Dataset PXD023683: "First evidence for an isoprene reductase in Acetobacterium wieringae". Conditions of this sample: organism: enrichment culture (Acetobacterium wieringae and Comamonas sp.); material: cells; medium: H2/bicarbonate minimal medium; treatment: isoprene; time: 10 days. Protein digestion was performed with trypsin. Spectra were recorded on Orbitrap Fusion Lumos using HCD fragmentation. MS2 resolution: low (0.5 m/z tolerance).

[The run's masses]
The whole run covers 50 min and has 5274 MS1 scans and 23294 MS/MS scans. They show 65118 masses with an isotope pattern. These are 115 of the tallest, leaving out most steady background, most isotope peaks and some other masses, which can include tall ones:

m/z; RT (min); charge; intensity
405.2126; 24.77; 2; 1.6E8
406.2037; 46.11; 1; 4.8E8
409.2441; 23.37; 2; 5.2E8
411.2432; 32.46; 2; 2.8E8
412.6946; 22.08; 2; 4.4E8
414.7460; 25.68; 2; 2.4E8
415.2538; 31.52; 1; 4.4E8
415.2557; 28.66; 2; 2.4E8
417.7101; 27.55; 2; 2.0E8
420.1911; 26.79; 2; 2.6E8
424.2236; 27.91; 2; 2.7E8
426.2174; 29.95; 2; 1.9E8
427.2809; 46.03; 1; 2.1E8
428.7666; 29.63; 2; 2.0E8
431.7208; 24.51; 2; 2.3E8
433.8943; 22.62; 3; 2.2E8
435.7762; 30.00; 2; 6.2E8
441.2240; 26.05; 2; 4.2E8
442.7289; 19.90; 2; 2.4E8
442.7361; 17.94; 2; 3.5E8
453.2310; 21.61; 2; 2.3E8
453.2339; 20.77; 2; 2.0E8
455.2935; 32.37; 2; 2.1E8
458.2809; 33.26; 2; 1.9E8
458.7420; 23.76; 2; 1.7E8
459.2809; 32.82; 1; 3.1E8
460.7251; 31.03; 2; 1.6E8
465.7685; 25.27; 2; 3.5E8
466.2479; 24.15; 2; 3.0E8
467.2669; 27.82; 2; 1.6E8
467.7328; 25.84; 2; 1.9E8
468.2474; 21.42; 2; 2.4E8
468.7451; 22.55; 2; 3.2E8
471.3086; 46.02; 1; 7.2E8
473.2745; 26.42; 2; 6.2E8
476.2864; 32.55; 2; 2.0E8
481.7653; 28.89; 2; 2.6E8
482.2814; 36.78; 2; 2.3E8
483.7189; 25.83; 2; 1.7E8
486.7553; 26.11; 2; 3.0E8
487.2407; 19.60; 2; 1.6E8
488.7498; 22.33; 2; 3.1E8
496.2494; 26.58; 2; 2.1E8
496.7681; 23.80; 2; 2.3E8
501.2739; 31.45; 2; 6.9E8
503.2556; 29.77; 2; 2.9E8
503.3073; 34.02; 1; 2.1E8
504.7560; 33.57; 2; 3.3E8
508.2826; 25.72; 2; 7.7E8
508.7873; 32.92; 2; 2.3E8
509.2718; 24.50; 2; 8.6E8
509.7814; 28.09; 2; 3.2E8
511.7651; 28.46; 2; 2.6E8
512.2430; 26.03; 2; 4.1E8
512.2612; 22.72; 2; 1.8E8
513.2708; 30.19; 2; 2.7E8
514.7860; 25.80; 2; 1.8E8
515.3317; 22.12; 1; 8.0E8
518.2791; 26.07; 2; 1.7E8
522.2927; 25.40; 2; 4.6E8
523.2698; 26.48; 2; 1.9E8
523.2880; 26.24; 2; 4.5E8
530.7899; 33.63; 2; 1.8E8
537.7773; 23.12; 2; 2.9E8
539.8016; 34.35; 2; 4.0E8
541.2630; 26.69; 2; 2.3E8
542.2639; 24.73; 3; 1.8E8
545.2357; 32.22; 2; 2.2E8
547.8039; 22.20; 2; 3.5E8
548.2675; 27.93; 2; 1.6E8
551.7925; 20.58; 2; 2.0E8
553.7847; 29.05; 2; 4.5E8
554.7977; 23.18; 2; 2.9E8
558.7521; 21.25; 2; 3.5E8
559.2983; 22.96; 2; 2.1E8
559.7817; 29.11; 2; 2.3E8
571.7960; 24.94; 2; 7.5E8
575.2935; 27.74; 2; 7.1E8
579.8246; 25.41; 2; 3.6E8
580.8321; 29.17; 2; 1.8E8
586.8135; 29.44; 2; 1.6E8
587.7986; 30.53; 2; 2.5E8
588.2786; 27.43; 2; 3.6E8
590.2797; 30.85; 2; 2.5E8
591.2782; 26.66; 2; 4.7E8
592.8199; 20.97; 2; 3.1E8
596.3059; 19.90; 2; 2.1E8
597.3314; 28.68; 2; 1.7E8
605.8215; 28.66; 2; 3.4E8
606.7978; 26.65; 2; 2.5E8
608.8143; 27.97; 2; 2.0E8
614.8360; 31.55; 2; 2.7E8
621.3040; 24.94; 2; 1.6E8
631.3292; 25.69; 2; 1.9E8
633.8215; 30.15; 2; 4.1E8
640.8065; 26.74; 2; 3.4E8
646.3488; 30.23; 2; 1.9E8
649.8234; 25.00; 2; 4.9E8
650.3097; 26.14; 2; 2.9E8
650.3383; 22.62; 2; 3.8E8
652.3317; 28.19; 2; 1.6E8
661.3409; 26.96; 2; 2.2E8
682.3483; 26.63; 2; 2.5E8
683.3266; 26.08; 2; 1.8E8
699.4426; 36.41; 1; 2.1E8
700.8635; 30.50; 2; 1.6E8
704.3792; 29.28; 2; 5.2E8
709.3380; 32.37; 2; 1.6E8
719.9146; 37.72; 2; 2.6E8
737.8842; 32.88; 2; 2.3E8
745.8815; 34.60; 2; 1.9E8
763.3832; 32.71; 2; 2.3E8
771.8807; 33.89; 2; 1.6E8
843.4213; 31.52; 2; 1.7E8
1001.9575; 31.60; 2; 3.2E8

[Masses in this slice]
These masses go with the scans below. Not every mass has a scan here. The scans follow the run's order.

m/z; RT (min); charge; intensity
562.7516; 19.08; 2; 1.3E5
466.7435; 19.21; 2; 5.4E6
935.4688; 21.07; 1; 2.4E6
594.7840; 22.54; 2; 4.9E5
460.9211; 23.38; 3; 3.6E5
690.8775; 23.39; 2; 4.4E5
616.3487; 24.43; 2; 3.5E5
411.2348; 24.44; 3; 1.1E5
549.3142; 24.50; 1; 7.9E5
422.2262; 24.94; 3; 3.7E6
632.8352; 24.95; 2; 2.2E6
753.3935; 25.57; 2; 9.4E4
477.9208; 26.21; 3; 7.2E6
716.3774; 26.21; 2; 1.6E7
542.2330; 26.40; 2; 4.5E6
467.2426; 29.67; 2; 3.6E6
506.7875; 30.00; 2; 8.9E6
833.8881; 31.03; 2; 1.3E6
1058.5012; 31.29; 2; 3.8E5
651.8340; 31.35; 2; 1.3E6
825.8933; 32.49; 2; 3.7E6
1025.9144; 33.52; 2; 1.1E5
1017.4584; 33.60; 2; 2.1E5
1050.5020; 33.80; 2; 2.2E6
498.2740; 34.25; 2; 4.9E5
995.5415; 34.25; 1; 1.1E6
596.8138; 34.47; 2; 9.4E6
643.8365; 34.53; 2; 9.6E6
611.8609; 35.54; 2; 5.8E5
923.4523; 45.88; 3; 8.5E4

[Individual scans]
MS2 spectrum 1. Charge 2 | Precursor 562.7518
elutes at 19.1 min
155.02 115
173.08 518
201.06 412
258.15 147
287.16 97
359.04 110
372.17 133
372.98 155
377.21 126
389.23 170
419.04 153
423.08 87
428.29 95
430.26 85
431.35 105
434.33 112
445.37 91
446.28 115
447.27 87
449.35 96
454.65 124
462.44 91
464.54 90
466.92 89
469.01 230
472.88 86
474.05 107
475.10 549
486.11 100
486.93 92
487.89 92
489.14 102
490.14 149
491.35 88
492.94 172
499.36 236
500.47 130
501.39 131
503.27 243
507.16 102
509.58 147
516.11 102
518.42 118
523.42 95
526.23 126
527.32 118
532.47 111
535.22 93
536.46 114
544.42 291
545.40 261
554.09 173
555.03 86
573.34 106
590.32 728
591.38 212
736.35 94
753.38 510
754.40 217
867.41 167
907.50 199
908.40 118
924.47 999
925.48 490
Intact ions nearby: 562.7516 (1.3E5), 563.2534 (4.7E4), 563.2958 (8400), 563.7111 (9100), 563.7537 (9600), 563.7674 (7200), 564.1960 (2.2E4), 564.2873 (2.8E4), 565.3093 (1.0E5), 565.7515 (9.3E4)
Interpreted peaks:
- a2, 173.08
- b2, 201.06
- b3, 258.15
- b4, 372.17
- y6++, 377.21
- y3, 389.23
- y7++, 434.33
- y4, 503.27
- b5, 535.22
- y5, 590.32
- y5 iso1, 591.38
- b7, 736.35
- y6, 753.38
- y6 iso1, 754.40
- y7, 867.41
- y8, 924.47
- y8 iso1, 925.48
Call: AEGNYSNNQK, 99%

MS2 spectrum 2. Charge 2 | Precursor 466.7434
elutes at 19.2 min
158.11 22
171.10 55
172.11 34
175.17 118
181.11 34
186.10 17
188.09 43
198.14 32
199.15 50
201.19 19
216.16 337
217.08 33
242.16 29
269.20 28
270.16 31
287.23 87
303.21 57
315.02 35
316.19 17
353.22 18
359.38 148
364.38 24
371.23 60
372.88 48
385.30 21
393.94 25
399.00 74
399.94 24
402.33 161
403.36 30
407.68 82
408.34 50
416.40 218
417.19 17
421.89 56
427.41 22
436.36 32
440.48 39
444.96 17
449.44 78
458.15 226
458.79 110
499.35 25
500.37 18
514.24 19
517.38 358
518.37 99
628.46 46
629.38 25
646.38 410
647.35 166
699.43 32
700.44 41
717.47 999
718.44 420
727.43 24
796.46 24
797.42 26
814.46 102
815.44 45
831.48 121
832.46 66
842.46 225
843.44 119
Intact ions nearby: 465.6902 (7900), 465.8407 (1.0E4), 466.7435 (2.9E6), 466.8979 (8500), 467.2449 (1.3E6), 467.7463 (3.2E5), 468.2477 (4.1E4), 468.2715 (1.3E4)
Interpreted peaks:
- y1-NH3, 158.11
- y1, 175.17
- a2, 188.09
- b2-H2O, 198.14
- b2-NH3, 199.15
- b2, 216.16
- b3-H2O, 269.20
- b3-NH3, 270.16
- b3, 287.23
- y2, 303.21
- y6++, 359.38
- y3, 416.40
- y4, 517.38
- y4 iso1, 518.37
- y5-H2O, 628.46
- y5, 646.38
- y5 iso1, 647.35
- y6-H2O, 699.43
- y6-NH3, 700.44
- y6, 717.47
- y6 iso1, 718.44
Call: SQAETLQR, 99%

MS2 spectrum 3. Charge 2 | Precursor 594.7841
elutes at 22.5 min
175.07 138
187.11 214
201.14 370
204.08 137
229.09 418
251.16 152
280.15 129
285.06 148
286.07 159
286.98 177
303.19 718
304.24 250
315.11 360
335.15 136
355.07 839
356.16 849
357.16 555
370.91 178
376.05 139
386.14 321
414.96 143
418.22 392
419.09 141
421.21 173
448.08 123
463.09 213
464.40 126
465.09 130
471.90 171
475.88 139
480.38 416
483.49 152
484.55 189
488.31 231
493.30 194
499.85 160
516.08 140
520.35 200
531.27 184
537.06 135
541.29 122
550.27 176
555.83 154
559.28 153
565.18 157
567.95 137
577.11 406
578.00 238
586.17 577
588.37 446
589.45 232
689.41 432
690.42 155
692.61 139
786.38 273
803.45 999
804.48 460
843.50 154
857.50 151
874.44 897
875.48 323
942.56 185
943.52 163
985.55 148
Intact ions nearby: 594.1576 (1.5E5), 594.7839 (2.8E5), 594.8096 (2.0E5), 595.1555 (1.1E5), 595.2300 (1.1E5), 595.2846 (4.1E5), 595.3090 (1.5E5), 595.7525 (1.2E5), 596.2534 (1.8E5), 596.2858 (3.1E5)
Interpreted peaks:
- y1, 175.07
- b2, 187.11
- y2, 303.19
- b3, 315.11
- b4, 386.14
- y3, 418.22
- y3 iso1, 419.09
- y4, 531.27
- y10++, 559.28
- parent-H2O++, 586.17
- y5, 588.37
- y5 iso1, 589.45
- y6, 689.41
- y6 iso1, 690.42
- y7-NH3, 786.38
- y7, 803.45
- y7 iso1, 804.48
- y8, 874.44
- y8 iso1, 875.48
Call: ADQANTGLDQR, 99%

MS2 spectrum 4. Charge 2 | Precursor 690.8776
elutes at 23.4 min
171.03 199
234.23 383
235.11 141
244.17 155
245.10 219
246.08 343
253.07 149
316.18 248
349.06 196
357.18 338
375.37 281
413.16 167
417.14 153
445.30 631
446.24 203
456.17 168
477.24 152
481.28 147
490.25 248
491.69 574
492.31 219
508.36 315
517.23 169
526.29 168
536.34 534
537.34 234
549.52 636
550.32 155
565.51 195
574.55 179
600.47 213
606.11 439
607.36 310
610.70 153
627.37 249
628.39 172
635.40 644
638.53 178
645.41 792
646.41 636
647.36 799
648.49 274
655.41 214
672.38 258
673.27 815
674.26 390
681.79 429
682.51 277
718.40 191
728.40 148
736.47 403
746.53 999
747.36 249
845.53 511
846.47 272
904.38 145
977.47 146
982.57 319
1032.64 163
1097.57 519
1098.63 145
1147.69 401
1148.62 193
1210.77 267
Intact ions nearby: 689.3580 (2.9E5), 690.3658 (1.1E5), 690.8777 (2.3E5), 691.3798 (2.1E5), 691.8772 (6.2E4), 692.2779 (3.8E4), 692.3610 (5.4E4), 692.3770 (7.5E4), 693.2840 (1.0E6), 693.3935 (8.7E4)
Interpreted peaks:
- b2, 171.03
- y2, 234.23
- y4, 477.24
- y9++, 491.69
- a5, 508.36
- b5, 536.34
- b5 iso1, 537.34
- y10++, 549.52
- b11++, 574.55
- y11++, 606.11
- y6-H2O, 627.37
- b6, 635.40
- y6, 645.41
- y12++, 655.41
- parent-H2O++, 681.79
- b7-H2O, 718.40
- y7-H2O, 728.40
- b7, 736.47
- y7, 746.53
- y7 iso1, 747.36
- y8, 845.53
- y8 iso1, 846.47
- y9, 982.57
- b10, 1032.64
- y10, 1097.57
- y10 iso1, 1098.63
- b11, 1147.69
- b11 iso1, 1148.62
- y11, 1210.77
Call: AVIDHVTPAKDSK, 99%

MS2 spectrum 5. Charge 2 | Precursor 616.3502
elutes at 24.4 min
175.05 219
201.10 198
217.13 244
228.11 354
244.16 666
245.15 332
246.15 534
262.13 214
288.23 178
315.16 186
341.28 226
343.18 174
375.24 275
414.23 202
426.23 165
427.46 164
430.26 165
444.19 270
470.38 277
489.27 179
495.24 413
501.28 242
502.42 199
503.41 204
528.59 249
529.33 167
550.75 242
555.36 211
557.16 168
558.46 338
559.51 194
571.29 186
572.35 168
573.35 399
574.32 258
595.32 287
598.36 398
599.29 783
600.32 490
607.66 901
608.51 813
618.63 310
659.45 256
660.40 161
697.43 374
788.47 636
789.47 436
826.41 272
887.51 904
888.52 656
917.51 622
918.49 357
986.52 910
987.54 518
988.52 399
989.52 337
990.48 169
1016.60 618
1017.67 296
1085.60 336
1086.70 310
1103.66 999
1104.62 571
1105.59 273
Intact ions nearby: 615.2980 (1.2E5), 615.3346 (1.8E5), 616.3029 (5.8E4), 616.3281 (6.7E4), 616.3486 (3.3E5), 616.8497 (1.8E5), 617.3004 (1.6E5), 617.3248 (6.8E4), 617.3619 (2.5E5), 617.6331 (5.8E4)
Interpreted peaks:
- y2, 246.15
- b3, 315.16
- b4-H2O, 426.23
- y5, 501.28
- b5-H2O, 555.36
- y6, 558.46
- b5, 573.35
- parent-H2O++, 607.66
- y7, 659.45
- y8, 788.47
- b9, 887.51
- b9 iso1, 888.52
- y9, 917.51
- y9 iso1, 918.49
- b10, 986.52
- b10 iso1, 987.54
- y10, 1016.60
- y10 iso1, 1017.67
- b11, 1085.60
- y11, 1103.66
- y11 iso1, 1104.62
Call: KSVEETGGVVVK, 99%

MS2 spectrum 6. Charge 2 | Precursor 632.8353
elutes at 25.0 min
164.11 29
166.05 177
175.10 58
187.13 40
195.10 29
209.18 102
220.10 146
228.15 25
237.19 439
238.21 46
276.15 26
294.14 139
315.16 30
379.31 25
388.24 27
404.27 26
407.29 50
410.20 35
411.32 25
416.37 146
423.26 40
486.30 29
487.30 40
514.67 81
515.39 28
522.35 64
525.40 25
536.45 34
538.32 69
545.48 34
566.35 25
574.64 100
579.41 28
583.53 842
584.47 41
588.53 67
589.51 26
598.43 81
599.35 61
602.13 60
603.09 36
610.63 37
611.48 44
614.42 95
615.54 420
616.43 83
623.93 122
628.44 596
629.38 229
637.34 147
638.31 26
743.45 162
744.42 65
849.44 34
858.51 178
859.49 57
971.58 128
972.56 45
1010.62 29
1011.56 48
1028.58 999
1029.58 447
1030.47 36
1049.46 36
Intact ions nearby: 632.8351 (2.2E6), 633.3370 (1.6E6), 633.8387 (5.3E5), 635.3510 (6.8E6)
Interpreted peaks:
- y1, 175.10
- a2, 209.18
- b2, 237.19
- b3-H2O, 276.15
- b3, 294.14
- a4, 379.31
- b4, 407.29
- y3, 416.37
- y8++, 486.30
- b5, 522.35
- y10++, 583.53
- y5-NH3, 611.48
- parent-H2O++, 623.93
- y5, 628.44
- y5 iso1, 629.38
- b6, 637.34
- b6 iso1, 638.31
- y6, 743.45
- y6 iso1, 744.42
- b8, 849.44
- y7, 858.51
- y7 iso1, 859.49
- y8, 971.58
- y8 iso1, 972.56
- y9-H2O, 1010.62
- y9-NH3, 1011.56
- y9, 1028.58
- y9 iso1, 1029.58
Call: VHGLDDPDKIR, 99%

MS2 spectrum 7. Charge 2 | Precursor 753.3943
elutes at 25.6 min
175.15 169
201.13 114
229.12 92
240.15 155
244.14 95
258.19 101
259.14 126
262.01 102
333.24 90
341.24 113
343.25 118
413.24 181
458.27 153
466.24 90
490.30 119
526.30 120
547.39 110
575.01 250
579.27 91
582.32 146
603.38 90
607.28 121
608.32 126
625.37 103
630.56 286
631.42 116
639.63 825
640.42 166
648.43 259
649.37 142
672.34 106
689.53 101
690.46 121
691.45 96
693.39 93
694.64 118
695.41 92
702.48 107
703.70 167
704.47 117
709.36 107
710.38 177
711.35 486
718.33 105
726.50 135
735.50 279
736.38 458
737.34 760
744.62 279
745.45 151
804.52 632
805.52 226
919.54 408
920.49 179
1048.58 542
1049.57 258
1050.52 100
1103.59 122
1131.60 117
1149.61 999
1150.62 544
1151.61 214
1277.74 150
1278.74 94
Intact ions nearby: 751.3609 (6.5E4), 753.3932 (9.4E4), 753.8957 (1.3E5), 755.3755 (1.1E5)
Interpreted peaks:
- y1, 175.15
- a2, 201.13
- b2, 229.12
- y3, 333.24
- b4, 458.27
- y5, 547.39
- y12++, 639.63
- y6, 648.43
- y6 iso1, 649.37
- b6, 702.48
- parent-H2O++, 744.62
- y8, 804.52
- y8 iso1, 805.52
- y9, 919.54
- y9 iso1, 920.49
- y10, 1048.58
- y10 iso1, 1049.57
- y11-H2O, 1131.60
- y11, 1149.61
- y11 iso1, 1150.62
- y12, 1277.74
- y12 iso1, 1278.74
Call: VEKTEDGVTTLSAR, 99%

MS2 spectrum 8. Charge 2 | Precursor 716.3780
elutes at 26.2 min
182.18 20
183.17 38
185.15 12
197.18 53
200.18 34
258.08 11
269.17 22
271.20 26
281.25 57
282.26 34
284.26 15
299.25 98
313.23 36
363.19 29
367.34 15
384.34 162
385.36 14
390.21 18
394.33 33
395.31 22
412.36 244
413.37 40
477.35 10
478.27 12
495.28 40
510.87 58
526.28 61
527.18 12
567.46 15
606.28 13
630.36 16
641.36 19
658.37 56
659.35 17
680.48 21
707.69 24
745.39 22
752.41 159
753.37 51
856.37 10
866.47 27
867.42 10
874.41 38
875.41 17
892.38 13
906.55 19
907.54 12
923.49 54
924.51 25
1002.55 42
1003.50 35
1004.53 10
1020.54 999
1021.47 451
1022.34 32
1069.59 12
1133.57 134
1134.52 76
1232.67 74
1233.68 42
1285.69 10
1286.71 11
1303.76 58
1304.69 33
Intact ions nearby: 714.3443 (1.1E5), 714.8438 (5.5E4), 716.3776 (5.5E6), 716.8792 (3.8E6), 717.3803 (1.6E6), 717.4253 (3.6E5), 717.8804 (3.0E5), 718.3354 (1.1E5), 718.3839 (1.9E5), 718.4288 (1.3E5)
Interpreted peaks:
- b2-NH3, 183.17
- b2, 200.18
- a3, 271.20
- b3-H2O, 281.25
- b3, 299.25
- y3, 363.19
- a4, 384.34
- b4-H2O, 394.33
- b4, 412.36
- b4 iso1, 413.37
- y9++, 510.87
- y4, 526.28
- y4 iso1, 527.18
- b7, 680.48
- y6, 752.41
- y6 iso1, 753.37
- y7, 866.47
- y7 iso1, 867.42
- y8, 923.49
- y8 iso1, 924.51
- y9-H2O, 1002.55
- y9, 1020.54
- y9 iso1, 1021.47
- b10, 1069.59
- y10, 1133.57
- y10 iso1, 1134.52
- y11, 1232.67
- y11 iso1, 1233.68
- y12, 1303.76
- y12 iso1, 1304.69
Call: KAVIPGNPEYSEK, 99%

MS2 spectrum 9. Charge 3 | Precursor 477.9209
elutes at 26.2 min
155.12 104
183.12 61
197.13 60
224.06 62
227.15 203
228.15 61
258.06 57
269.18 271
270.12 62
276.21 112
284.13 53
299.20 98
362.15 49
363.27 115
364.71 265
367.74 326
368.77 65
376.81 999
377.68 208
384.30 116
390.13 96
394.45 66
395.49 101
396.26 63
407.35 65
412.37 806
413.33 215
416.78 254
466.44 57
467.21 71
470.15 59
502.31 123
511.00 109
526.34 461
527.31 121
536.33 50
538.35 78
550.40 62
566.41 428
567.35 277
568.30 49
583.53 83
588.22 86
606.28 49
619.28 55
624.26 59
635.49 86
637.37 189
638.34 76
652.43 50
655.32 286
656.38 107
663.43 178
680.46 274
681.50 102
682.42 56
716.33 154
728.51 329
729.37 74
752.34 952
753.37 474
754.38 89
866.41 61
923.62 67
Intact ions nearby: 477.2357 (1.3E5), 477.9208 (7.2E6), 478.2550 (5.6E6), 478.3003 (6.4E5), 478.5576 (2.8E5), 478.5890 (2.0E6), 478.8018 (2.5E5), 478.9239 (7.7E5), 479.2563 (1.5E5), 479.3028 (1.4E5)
The same neutral mass as scan 8, in a different charge state and at about the same time. The peaks in common include that scan's b3, b4, b7, y3, y4, y6, y7 and y9++.
Interpreted peaks:
- b2-NH3, 183.12
- y2, 276.21
- b3, 299.20
- y3, 363.27
- y6-H2O++, 367.74
- y6++, 376.81
- a4, 384.30
- b4, 412.37
- b4 iso1, 413.33
- y9++, 511.00
- y4, 526.34
- y4 iso1, 527.31
- b6, 566.41
- y5-H2O, 637.37
- y5, 655.32
- y5 iso1, 656.38
- b7-NH3, 663.43
- b7, 680.46
- b7 iso1, 681.50
- y6, 752.34
- y6 iso1, 753.37
- y7, 866.41
Call: KAVIPGNPEYSEK, 99%

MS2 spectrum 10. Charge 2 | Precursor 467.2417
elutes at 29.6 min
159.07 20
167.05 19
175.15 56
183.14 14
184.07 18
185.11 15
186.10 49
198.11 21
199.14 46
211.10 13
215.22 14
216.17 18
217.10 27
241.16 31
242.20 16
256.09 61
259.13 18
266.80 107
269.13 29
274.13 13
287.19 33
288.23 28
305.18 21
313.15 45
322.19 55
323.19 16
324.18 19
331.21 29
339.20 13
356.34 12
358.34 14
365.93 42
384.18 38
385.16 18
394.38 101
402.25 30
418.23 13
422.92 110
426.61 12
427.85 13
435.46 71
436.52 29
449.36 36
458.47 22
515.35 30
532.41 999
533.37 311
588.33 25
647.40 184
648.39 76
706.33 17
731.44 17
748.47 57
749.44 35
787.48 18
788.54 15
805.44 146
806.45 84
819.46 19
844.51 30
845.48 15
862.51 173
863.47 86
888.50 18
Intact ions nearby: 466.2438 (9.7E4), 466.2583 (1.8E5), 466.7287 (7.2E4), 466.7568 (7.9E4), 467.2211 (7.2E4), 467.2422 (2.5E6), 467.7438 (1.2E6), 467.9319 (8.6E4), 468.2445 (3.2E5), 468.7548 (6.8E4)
Interpreted peaks:
- y1, 175.15
- b3, 186.10
- y4++, 266.80
- b4-H2O, 269.13
- b4, 287.19
- y2-NH3, 305.18
- y2, 322.19
- b5-H2O, 384.18
- y7-H2O++, 394.38
- b5, 402.25
- y8-H2O++, 422.92
- y3, 435.46
- parent-H2O++, 458.47
- y4-NH3, 515.35
- y4, 532.41
- y4 iso1, 533.37
- y5, 647.40
- y5 iso1, 648.39
- y6, 748.47
- y6 iso1, 749.44
- y7, 805.44
- y7 iso1, 806.45
- y8-H2O, 844.51
- y8, 862.51
- y8 iso1, 863.47
Call: AGGTDPIFR, 99%

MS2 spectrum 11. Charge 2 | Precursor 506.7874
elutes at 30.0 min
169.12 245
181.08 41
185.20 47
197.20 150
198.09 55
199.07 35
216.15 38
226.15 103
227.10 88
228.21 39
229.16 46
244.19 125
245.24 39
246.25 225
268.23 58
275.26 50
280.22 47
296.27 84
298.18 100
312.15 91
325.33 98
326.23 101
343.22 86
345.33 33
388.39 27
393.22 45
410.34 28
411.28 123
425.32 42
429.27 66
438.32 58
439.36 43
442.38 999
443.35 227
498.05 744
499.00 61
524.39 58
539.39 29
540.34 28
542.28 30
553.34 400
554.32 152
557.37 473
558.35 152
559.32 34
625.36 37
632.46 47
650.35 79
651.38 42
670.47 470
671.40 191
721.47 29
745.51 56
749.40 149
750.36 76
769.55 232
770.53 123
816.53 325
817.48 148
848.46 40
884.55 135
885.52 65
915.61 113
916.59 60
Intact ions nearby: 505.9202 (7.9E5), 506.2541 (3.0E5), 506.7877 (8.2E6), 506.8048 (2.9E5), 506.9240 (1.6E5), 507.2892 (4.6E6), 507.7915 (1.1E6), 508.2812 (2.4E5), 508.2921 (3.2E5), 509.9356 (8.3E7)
Interpreted peaks:
- a2, 216.15
- b2-H2O, 226.15
- b2, 244.19
- y2, 246.25
- b3-H2O, 325.33
- b3-NH3, 326.23
- b3, 343.22
- y3, 345.33
- y4-NH3, 425.32
- b4-H2O, 438.32
- y4, 442.38
- y4 iso1, 443.35
- parent-H2O++, 498.05
- y5-H2O, 539.39
- b5-H2O, 553.34
- y5, 557.37
- y5 iso1, 558.35
- b6-H2O, 650.35
- y6, 670.47
- y6 iso1, 671.40
- b7-H2O, 749.40
- y7, 769.55
- y7 iso1, 770.53
- b8-H2O, 848.46
- y8, 884.55
- y8 iso1, 885.52
Call: QDVIDPVVK, 99%

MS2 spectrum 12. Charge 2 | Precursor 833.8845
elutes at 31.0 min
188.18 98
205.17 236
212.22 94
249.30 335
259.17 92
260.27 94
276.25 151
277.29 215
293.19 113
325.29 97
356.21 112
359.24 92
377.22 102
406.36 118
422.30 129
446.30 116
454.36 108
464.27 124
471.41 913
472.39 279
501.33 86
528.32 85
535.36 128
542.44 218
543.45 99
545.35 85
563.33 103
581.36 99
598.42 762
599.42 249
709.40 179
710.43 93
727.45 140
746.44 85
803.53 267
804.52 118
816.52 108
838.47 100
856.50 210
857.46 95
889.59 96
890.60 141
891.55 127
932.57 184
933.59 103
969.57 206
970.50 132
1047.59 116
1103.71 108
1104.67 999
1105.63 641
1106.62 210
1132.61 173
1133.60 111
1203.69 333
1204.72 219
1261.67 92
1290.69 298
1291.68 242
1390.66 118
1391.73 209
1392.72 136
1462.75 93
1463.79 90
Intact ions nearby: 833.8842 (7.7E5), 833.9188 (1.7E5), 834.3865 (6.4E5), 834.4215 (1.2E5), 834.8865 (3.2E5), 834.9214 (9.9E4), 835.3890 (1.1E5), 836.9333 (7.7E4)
Interpreted peaks:
- b2, 205.17
- y2, 260.27
- b3, 276.25
- b4-H2O, 359.24
- b4, 377.22
- b5-H2O, 446.30
- y4-NH3, 454.36
- b5, 464.27
- y4, 471.41
- y4 iso1, 472.39
- a6, 535.36
- y5, 542.44
- y5 iso1, 543.45
- b6-H2O, 545.35
- b6, 563.33
- y7, 746.44
- y8, 803.53
- y8 iso1, 804.52
- y9, 932.57
- y9 iso1, 933.59
- y10, 1047.59
- y11, 1104.67
- y11 iso1, 1105.63
- y12, 1203.69
- y12 iso1, 1204.72
- y13, 1290.69
- y13 iso1, 1291.68
- b15-NH3, 1390.66
- y14, 1391.73
- y14 iso1, 1392.72
- y15, 1462.75
- y15 iso1, 1463.79
Call: GM[+15.9949]ATSVGDEGGFAPNLK, 90%

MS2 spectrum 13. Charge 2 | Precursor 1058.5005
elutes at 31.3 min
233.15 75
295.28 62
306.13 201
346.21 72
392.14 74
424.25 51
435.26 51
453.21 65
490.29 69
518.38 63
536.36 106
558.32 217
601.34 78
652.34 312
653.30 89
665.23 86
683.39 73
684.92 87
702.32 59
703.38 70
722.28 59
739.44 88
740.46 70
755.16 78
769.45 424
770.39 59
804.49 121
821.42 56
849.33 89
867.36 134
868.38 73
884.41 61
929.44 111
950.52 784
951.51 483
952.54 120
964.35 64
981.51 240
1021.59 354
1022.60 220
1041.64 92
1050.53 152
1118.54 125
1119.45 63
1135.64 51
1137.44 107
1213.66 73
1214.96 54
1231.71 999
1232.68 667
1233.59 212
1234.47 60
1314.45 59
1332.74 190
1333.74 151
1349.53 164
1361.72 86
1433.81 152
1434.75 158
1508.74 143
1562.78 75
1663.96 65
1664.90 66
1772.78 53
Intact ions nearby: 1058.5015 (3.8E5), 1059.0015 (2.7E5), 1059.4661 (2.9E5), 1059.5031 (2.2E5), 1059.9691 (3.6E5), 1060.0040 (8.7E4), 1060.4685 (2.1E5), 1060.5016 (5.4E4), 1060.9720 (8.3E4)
Interpreted peaks:
- b3, 306.13
- y4, 392.14
- b4-H2O, 435.26
- b4, 453.21
- b5-H2O, 536.36
- y6, 652.34
- y6 iso1, 653.30
- b6-H2O, 665.23
- b6, 683.39
- y7, 739.44
- b8-H2O, 867.36
- y9, 950.52
- y9 iso1, 951.51
- b9-H2O, 964.35
- y10, 1021.59
- y10 iso1, 1022.60
- y12-H2O, 1213.66
- y12, 1231.71
- y12 iso1, 1232.68
- y13, 1332.74
- y13 iso1, 1333.74
- y14, 1433.81
- y14 iso1, 1434.75
- y15, 1562.78
- y16, 1663.96
- y16 iso1, 1664.90
Call: TGM[+15.9949]FTETTPIAPNSPYSASK, 99%

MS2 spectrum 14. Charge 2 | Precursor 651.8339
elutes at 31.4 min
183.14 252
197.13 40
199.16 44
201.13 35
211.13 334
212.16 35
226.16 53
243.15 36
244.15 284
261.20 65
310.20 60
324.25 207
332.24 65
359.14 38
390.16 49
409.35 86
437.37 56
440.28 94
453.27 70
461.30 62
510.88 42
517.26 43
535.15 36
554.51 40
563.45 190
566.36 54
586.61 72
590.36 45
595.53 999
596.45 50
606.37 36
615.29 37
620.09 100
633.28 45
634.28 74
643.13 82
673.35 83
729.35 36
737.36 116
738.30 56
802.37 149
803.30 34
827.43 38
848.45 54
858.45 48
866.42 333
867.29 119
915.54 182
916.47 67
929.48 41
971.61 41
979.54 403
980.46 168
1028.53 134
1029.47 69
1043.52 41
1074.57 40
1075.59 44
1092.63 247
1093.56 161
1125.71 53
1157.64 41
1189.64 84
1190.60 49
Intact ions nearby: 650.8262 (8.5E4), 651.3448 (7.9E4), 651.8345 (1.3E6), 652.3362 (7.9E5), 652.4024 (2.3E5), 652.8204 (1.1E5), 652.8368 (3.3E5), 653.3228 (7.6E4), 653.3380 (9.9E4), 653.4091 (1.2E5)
Interpreted peaks:
- a2, 183.14
- b2, 211.13
- y2-H2O, 243.15
- y2-NH3, 244.15
- y2, 261.20
- b3, 324.25
- y3, 332.24
- a4, 409.35
- b4, 437.37
- y4, 461.30
- b5, 566.36
- y5, 590.36
- y10++, 595.53
- parent-H2O++, 643.13
- y6, 737.36
- y6 iso1, 738.30
- y7-H2O, 848.45
- y7, 866.42
- y7 iso1, 867.29
- b8, 971.61
- y8, 979.54
- y8 iso1, 980.46
- y9-H2O, 1074.57
- y9-NH3, 1075.59
- y9, 1092.63
- y9 iso1, 1093.56
- y10, 1189.64
- y10 iso1, 1190.60
Call: LPLIEM[+15.9949]EEANK, 99%

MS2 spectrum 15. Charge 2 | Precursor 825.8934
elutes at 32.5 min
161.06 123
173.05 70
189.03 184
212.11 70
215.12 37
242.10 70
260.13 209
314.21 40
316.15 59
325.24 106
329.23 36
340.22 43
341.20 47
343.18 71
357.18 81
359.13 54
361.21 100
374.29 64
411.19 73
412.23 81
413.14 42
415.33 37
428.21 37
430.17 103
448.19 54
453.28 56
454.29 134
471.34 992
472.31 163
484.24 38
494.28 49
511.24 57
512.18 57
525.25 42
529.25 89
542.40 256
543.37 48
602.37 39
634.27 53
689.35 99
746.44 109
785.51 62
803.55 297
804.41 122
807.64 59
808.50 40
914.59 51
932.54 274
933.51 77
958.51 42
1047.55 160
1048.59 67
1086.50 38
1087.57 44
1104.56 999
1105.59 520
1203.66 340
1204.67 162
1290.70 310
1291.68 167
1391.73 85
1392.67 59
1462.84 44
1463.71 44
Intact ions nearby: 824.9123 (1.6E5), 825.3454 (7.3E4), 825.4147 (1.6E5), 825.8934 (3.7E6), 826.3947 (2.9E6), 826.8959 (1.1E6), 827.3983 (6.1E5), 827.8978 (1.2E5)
Relative to scan 12, the neutral mass is about 15.98 Da lighter. Shared peaks include scan 12's y8, y9, y10, y11, y12, y13, y14 and y15. Shifted by that mass: scan 12's b2 to 189.03, b3 to 260.13, b4 to 361.21, b5 to 448.19.
Interpreted peaks:
- a2, 161.06
- b2, 189.03
- b3-H2O, 242.10
- b3, 260.13
- b4-H2O, 343.18
- y3-NH3, 357.18
- b4, 361.21
- y3, 374.29
- b5-H2O, 430.17
- b5, 448.19
- y4-H2O, 453.28
- y4-NH3, 454.29
- y4, 471.34
- y4 iso1, 472.31
- y5-NH3, 525.25
- b6-H2O, 529.25
- y5, 542.40
- y5 iso1, 543.37
- y12++, 602.37
- y6, 689.35
- y7, 746.44
- y8-H2O, 785.51
- y8, 803.55
- y8 iso1, 804.41
- y9-H2O, 914.59
- y9, 932.54
- y9 iso1, 933.51
- y10, 1047.55
- y10 iso1, 1048.59
- y11-H2O, 1086.50
- y11-NH3, 1087.57
- y11, 1104.56
- y11 iso1, 1105.59
- y12, 1203.66
- y12 iso1, 1204.67
- y13, 1290.70
- y13 iso1, 1291.68
- y14, 1391.73
- y14 iso1, 1392.67
- y15, 1462.84
- y15 iso1, 1463.71
Call: GMATSVGDEGGFAPNLK, 99%

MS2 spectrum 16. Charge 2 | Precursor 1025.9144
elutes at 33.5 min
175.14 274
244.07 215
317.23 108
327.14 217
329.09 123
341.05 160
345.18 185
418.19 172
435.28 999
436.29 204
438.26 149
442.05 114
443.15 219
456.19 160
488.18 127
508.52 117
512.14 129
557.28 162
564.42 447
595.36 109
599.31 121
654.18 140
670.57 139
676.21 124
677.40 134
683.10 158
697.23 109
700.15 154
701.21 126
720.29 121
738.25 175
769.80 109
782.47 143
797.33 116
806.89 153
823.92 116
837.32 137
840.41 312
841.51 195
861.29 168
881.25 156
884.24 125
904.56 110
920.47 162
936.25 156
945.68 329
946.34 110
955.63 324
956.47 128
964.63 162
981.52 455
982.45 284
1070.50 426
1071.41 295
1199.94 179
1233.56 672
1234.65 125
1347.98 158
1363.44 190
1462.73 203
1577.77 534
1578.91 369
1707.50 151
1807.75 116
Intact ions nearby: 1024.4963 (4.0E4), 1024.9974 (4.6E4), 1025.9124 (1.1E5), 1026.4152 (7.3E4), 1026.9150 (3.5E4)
Interpreted peaks: nothing assigned
Call: unassigned

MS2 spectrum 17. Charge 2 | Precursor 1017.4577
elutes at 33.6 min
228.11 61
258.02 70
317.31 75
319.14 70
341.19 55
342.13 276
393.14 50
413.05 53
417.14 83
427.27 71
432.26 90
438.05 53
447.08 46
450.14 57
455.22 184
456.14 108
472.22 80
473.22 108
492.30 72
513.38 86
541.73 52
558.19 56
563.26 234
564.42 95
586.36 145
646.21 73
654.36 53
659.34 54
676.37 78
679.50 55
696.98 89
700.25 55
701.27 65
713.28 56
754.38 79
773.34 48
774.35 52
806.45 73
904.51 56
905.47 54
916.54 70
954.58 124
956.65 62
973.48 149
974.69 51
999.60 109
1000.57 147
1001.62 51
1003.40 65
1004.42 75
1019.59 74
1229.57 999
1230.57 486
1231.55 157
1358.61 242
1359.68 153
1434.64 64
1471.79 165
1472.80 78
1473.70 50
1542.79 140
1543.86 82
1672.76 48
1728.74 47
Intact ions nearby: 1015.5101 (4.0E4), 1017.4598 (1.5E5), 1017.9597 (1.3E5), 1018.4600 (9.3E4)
Interpreted peaks:
- y2-H2O, 228.11
- y3, 317.31
- y4, 432.26
- b5, 492.30
- b6, 563.26
- b6 iso1, 564.42
- b7-NH3, 659.34
- b7, 676.37
- y8, 916.54
- y9, 1003.40
- y11, 1229.57
- y11 iso1, 1230.57
- y12, 1358.61
- y12 iso1, 1359.68
- y13, 1471.79
- y13 iso1, 1472.80
- y14, 1542.79
- y14 iso1, 1543.86
- y16, 1728.74
Call: AYAGEALEPESYSSFDAAR, 99%

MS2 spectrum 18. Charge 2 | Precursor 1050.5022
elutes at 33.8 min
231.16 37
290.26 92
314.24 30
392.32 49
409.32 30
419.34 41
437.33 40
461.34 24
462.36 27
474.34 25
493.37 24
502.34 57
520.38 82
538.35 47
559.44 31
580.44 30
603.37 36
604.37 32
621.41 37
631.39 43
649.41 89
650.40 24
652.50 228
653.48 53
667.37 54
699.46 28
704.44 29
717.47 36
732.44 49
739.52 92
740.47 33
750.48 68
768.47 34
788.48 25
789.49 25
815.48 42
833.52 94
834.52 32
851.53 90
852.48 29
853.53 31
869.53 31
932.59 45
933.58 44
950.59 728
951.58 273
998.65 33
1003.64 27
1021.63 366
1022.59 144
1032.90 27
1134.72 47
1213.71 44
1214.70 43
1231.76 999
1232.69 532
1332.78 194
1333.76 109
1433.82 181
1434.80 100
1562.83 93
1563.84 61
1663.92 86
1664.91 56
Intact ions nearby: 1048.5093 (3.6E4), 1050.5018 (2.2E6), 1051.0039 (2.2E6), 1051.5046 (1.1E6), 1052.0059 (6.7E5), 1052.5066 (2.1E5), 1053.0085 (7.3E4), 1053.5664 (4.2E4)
Compared with scan 13, this peptide measures about 16.00 Da lighter. Recurring here: scan 13's y7, y9, y10, y12, y13, y14, y15 and y16. Shifted by that mass: scan 13's b3 to 290.26, b4 to 437.33, b6 to 667.37.
Interpreted peaks:
- b3, 290.26
- y4, 392.32
- a4, 409.32
- b4-H2O, 419.34
- b4, 437.33
- b5-H2O, 520.38
- b6-H2O, 649.41
- y6, 652.50
- y6 iso1, 653.48
- b6, 667.37
- y14++, 717.47
- y7, 739.52
- b7-H2O, 750.48
- b7, 768.47
- b8-H2O, 851.53
- y8, 853.53
- b8, 869.53
- y9-H2O, 932.59
- y9, 950.59
- y9 iso1, 951.58
- y10-H2O, 1003.64
- y10, 1021.63
- y10 iso1, 1022.59
- y11, 1134.72
- y12-H2O, 1213.71
- y12, 1231.76
- y12 iso1, 1232.69
- y13, 1332.78
- y13 iso1, 1333.76
- y14, 1433.82
- y14 iso1, 1434.80
- y15, 1562.83
- y15 iso1, 1563.84
- y16, 1663.92
- y16 iso1, 1664.91
Call: TGMFTETTPIAPNSPYSASK, 99%

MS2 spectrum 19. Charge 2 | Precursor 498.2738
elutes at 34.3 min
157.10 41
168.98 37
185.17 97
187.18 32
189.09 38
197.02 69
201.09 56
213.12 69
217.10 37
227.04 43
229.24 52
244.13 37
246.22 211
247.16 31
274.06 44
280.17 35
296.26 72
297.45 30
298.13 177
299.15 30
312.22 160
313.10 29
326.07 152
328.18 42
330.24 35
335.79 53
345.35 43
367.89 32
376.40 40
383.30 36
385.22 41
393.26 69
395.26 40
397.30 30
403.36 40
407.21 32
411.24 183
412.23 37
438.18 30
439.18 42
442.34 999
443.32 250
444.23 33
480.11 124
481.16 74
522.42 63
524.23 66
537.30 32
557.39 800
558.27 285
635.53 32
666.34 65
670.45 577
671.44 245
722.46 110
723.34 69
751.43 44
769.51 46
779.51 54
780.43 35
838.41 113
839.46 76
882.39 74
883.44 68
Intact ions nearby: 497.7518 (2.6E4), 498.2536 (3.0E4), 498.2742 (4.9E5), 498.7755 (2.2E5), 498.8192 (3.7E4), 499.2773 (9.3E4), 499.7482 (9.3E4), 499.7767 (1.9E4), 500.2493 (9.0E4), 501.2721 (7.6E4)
Compared with scan 11, this peptide measures about 17.03 Da lighter. Shared peaks include that scan's y2, y3, y4, y5, y6 and y7. Shifted by that mass: scan 11's b2 to 227.04, b3 to 326.07.
Interpreted peaks:
- b2, 227.04
- y2-NH3, 229.24
- y2, 246.22
- a3, 298.13
- b3, 326.07
- y3, 345.35
- a4, 411.24
- b4, 439.18
- y4, 442.34
- y4 iso1, 443.32
- b5-NH3, 537.30
- y5, 557.39
- y5 iso1, 558.27
- y6, 670.45
- y6 iso1, 671.44
- a7, 722.46
- y7-H2O, 751.43
- y7, 769.51
Call: [-17.0265]-QDVIDPVVK, 99%

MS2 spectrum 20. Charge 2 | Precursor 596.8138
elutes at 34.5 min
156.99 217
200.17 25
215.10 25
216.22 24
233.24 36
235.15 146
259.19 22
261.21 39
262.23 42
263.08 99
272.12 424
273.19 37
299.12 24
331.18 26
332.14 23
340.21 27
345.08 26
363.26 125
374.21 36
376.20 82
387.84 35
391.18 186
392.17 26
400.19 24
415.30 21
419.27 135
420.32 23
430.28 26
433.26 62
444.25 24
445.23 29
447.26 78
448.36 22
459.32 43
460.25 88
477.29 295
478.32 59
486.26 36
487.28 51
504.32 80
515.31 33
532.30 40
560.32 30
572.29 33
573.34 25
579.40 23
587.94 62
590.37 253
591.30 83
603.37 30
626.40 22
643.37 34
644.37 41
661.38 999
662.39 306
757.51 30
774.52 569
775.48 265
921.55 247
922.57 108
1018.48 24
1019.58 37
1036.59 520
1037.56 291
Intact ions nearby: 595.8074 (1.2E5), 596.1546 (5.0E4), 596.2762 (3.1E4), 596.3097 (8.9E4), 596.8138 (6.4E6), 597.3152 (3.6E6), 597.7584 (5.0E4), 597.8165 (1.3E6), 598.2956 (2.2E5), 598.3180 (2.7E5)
Interpreted peaks:
- b2, 156.99
- y2, 262.23
- b3, 272.12
- y3, 363.26
- y7++, 387.84
- a4, 391.18
- b4, 419.27
- b4 iso1, 420.32
- y4-H2O, 459.32
- y4-NH3, 460.25
- y4, 477.29
- y4 iso1, 478.32
- a5, 504.32
- b5, 532.30
- y5-H2O, 572.29
- parent-H2O++, 587.94
- y5, 590.37
- y5 iso1, 591.30
- b6, 603.37
- y6-H2O, 643.37
- y6-NH3, 644.37
- y6, 661.38
- y6 iso1, 662.39
- y7-NH3, 757.51
- y7, 774.52
- y7 iso1, 775.48
- y8, 921.55
- y8 iso1, 922.57
- y9-NH3, 1019.58
- y9, 1036.59
- y9 iso1, 1037.56
Call: GVDFIAINTDK, 99%

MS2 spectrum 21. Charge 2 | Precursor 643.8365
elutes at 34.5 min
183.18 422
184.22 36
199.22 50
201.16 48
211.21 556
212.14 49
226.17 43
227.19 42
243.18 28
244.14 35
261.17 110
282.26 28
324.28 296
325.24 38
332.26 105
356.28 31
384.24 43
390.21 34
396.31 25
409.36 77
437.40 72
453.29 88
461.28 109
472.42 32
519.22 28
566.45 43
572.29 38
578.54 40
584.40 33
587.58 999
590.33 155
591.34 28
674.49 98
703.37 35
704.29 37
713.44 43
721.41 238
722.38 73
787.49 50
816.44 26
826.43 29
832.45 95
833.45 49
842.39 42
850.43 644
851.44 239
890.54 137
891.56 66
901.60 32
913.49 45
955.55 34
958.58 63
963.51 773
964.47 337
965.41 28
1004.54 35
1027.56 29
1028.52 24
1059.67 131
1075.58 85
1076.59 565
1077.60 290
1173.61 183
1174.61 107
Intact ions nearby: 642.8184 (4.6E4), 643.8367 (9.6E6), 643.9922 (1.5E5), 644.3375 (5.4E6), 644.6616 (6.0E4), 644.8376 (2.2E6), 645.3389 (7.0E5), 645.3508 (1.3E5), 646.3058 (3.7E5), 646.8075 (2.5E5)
Compared with scan 14, this peptide measures about 15.99 Da lighter. Shared peaks include that scan's b2, b3, b4, b5, y2, y3, y4 and y5. Shifted by that mass: that scan's b8 to 955.55, y6 to 721.41, y7 to 850.43, y8 to 963.51, y9 to 1076.59.
Interpreted peaks:
- a2, 183.18
- b2, 211.21
- y2-H2O, 243.18
- y2-NH3, 244.14
- y2, 261.17
- b3, 324.28
- y3, 332.26
- a4, 409.36
- b4, 437.40
- y4, 461.28
- b5, 566.45
- y5-H2O, 572.29
- y10++, 587.58
- y5, 590.33
- y5 iso1, 591.34
- y6-H2O, 703.37
- y6-NH3, 704.29
- y6, 721.41
- y6 iso1, 722.38
- b7, 826.43
- y7-H2O, 832.45
- y7, 850.43
- y7 iso1, 851.44
- b8, 955.55
- y8, 963.51
- y8 iso1, 964.47
- y9, 1076.59
- y9 iso1, 1077.60
- y10, 1173.61
- y10 iso1, 1174.61
Call: LPLIEMEEANK, 99%

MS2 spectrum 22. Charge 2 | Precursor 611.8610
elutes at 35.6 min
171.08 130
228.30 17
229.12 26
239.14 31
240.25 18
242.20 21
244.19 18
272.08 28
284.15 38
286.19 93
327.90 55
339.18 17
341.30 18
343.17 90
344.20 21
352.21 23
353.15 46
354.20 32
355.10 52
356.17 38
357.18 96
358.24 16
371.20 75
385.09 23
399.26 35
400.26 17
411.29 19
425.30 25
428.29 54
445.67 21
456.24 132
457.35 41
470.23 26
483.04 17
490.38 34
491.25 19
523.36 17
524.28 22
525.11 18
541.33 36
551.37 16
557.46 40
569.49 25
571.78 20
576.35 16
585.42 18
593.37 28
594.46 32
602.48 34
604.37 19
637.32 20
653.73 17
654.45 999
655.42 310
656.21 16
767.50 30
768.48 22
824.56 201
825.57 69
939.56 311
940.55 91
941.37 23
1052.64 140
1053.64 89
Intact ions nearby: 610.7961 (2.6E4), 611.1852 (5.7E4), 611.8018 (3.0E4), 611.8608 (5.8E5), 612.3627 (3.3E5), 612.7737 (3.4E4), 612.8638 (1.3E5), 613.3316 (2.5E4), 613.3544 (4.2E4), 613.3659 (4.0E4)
Interpreted peaks:
- b2, 171.08
- y2, 272.08
- b3, 284.15
- y6++, 327.90
- y3, 343.17
- a4, 371.20
- b4, 399.26
- a5, 428.29
- b5 or y4, 456.24
- a6, 541.33
- b6-H2O, 551.37
- y5, 557.46
- b6, 569.49
- y6-NH3, 637.32
- y6, 654.45
- y6 iso1, 655.42
- y8, 824.56
- y8 iso1, 825.57
- y9, 939.56
- y9 iso1, 940.55
- y10, 1052.64
- y10 iso1, 1053.64
Call: AVIDGIPTIAPR, 99%

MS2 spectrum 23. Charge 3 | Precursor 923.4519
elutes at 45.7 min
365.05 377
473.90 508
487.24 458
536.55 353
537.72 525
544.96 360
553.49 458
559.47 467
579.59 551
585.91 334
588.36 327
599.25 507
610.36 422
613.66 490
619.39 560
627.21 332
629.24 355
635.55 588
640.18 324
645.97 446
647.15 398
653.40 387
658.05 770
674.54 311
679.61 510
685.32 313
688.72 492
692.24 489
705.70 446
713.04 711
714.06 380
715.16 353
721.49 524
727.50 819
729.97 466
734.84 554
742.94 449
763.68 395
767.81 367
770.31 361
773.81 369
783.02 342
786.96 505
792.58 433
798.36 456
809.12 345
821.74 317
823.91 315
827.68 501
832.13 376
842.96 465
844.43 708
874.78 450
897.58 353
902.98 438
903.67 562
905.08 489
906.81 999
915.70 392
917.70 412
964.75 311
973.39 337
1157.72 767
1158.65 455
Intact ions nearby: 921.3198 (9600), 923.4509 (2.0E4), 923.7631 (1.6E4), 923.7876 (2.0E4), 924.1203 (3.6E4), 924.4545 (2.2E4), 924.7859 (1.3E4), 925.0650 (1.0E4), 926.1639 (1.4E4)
Interpreted peaks:
- y5, 559.47
- b6, 599.25
- y8, 844.43
- parent-H2O+++, 917.70
- b9, 973.39
Call: FPDPAANPYLAFAALM[+15.9949]M[+15.9949]AGLDGIQNK, 90%

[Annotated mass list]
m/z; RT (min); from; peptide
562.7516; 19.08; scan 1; AEGNYSNNQK
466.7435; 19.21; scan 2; SQAETLQR
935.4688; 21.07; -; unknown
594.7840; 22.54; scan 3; ADQANTGLDQR
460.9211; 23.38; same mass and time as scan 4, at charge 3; AVIDHVTPAKDSK
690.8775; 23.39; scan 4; AVIDHVTPAKDSK
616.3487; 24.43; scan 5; KSVEETGGVVVK
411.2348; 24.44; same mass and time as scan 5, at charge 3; KSVEETGGVVVK
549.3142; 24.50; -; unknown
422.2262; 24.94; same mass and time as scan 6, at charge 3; VHGLDDPDKIR
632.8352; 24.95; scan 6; VHGLDDPDKIR
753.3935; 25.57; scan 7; VEKTEDGVTTLSAR
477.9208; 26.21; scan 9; KAVIPGNPEYSEK
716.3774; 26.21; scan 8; KAVIPGNPEYSEK
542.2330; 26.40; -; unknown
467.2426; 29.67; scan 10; AGGTDPIFR
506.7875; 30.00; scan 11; QDVIDPVVK
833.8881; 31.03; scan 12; GM[+15.9949]ATSVGDEGGFAPNLK
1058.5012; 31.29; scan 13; TGM[+15.9949]FTETTPIAPNSPYSASK
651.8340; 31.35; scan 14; LPLIEM[+15.9949]EEANK
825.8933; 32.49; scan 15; GMATSVGDEGGFAPNLK
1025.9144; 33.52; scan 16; unknown
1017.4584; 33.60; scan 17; AYAGEALEPESYSSFDAAR
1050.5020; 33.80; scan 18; TGMFTETTPIAPNSPYSASK
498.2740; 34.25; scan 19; [-17.0265]-QDVIDPVVK
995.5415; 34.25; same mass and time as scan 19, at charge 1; [-17.0265]-QDVIDPVVK
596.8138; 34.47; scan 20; GVDFIAINTDK
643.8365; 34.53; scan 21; LPLIEMEEANK
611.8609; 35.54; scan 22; AVIDGIPTIAPR
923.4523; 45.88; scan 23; FPDPAANPYLAFAALM[+15.9949]M[+15.9949]AGLDGIQNK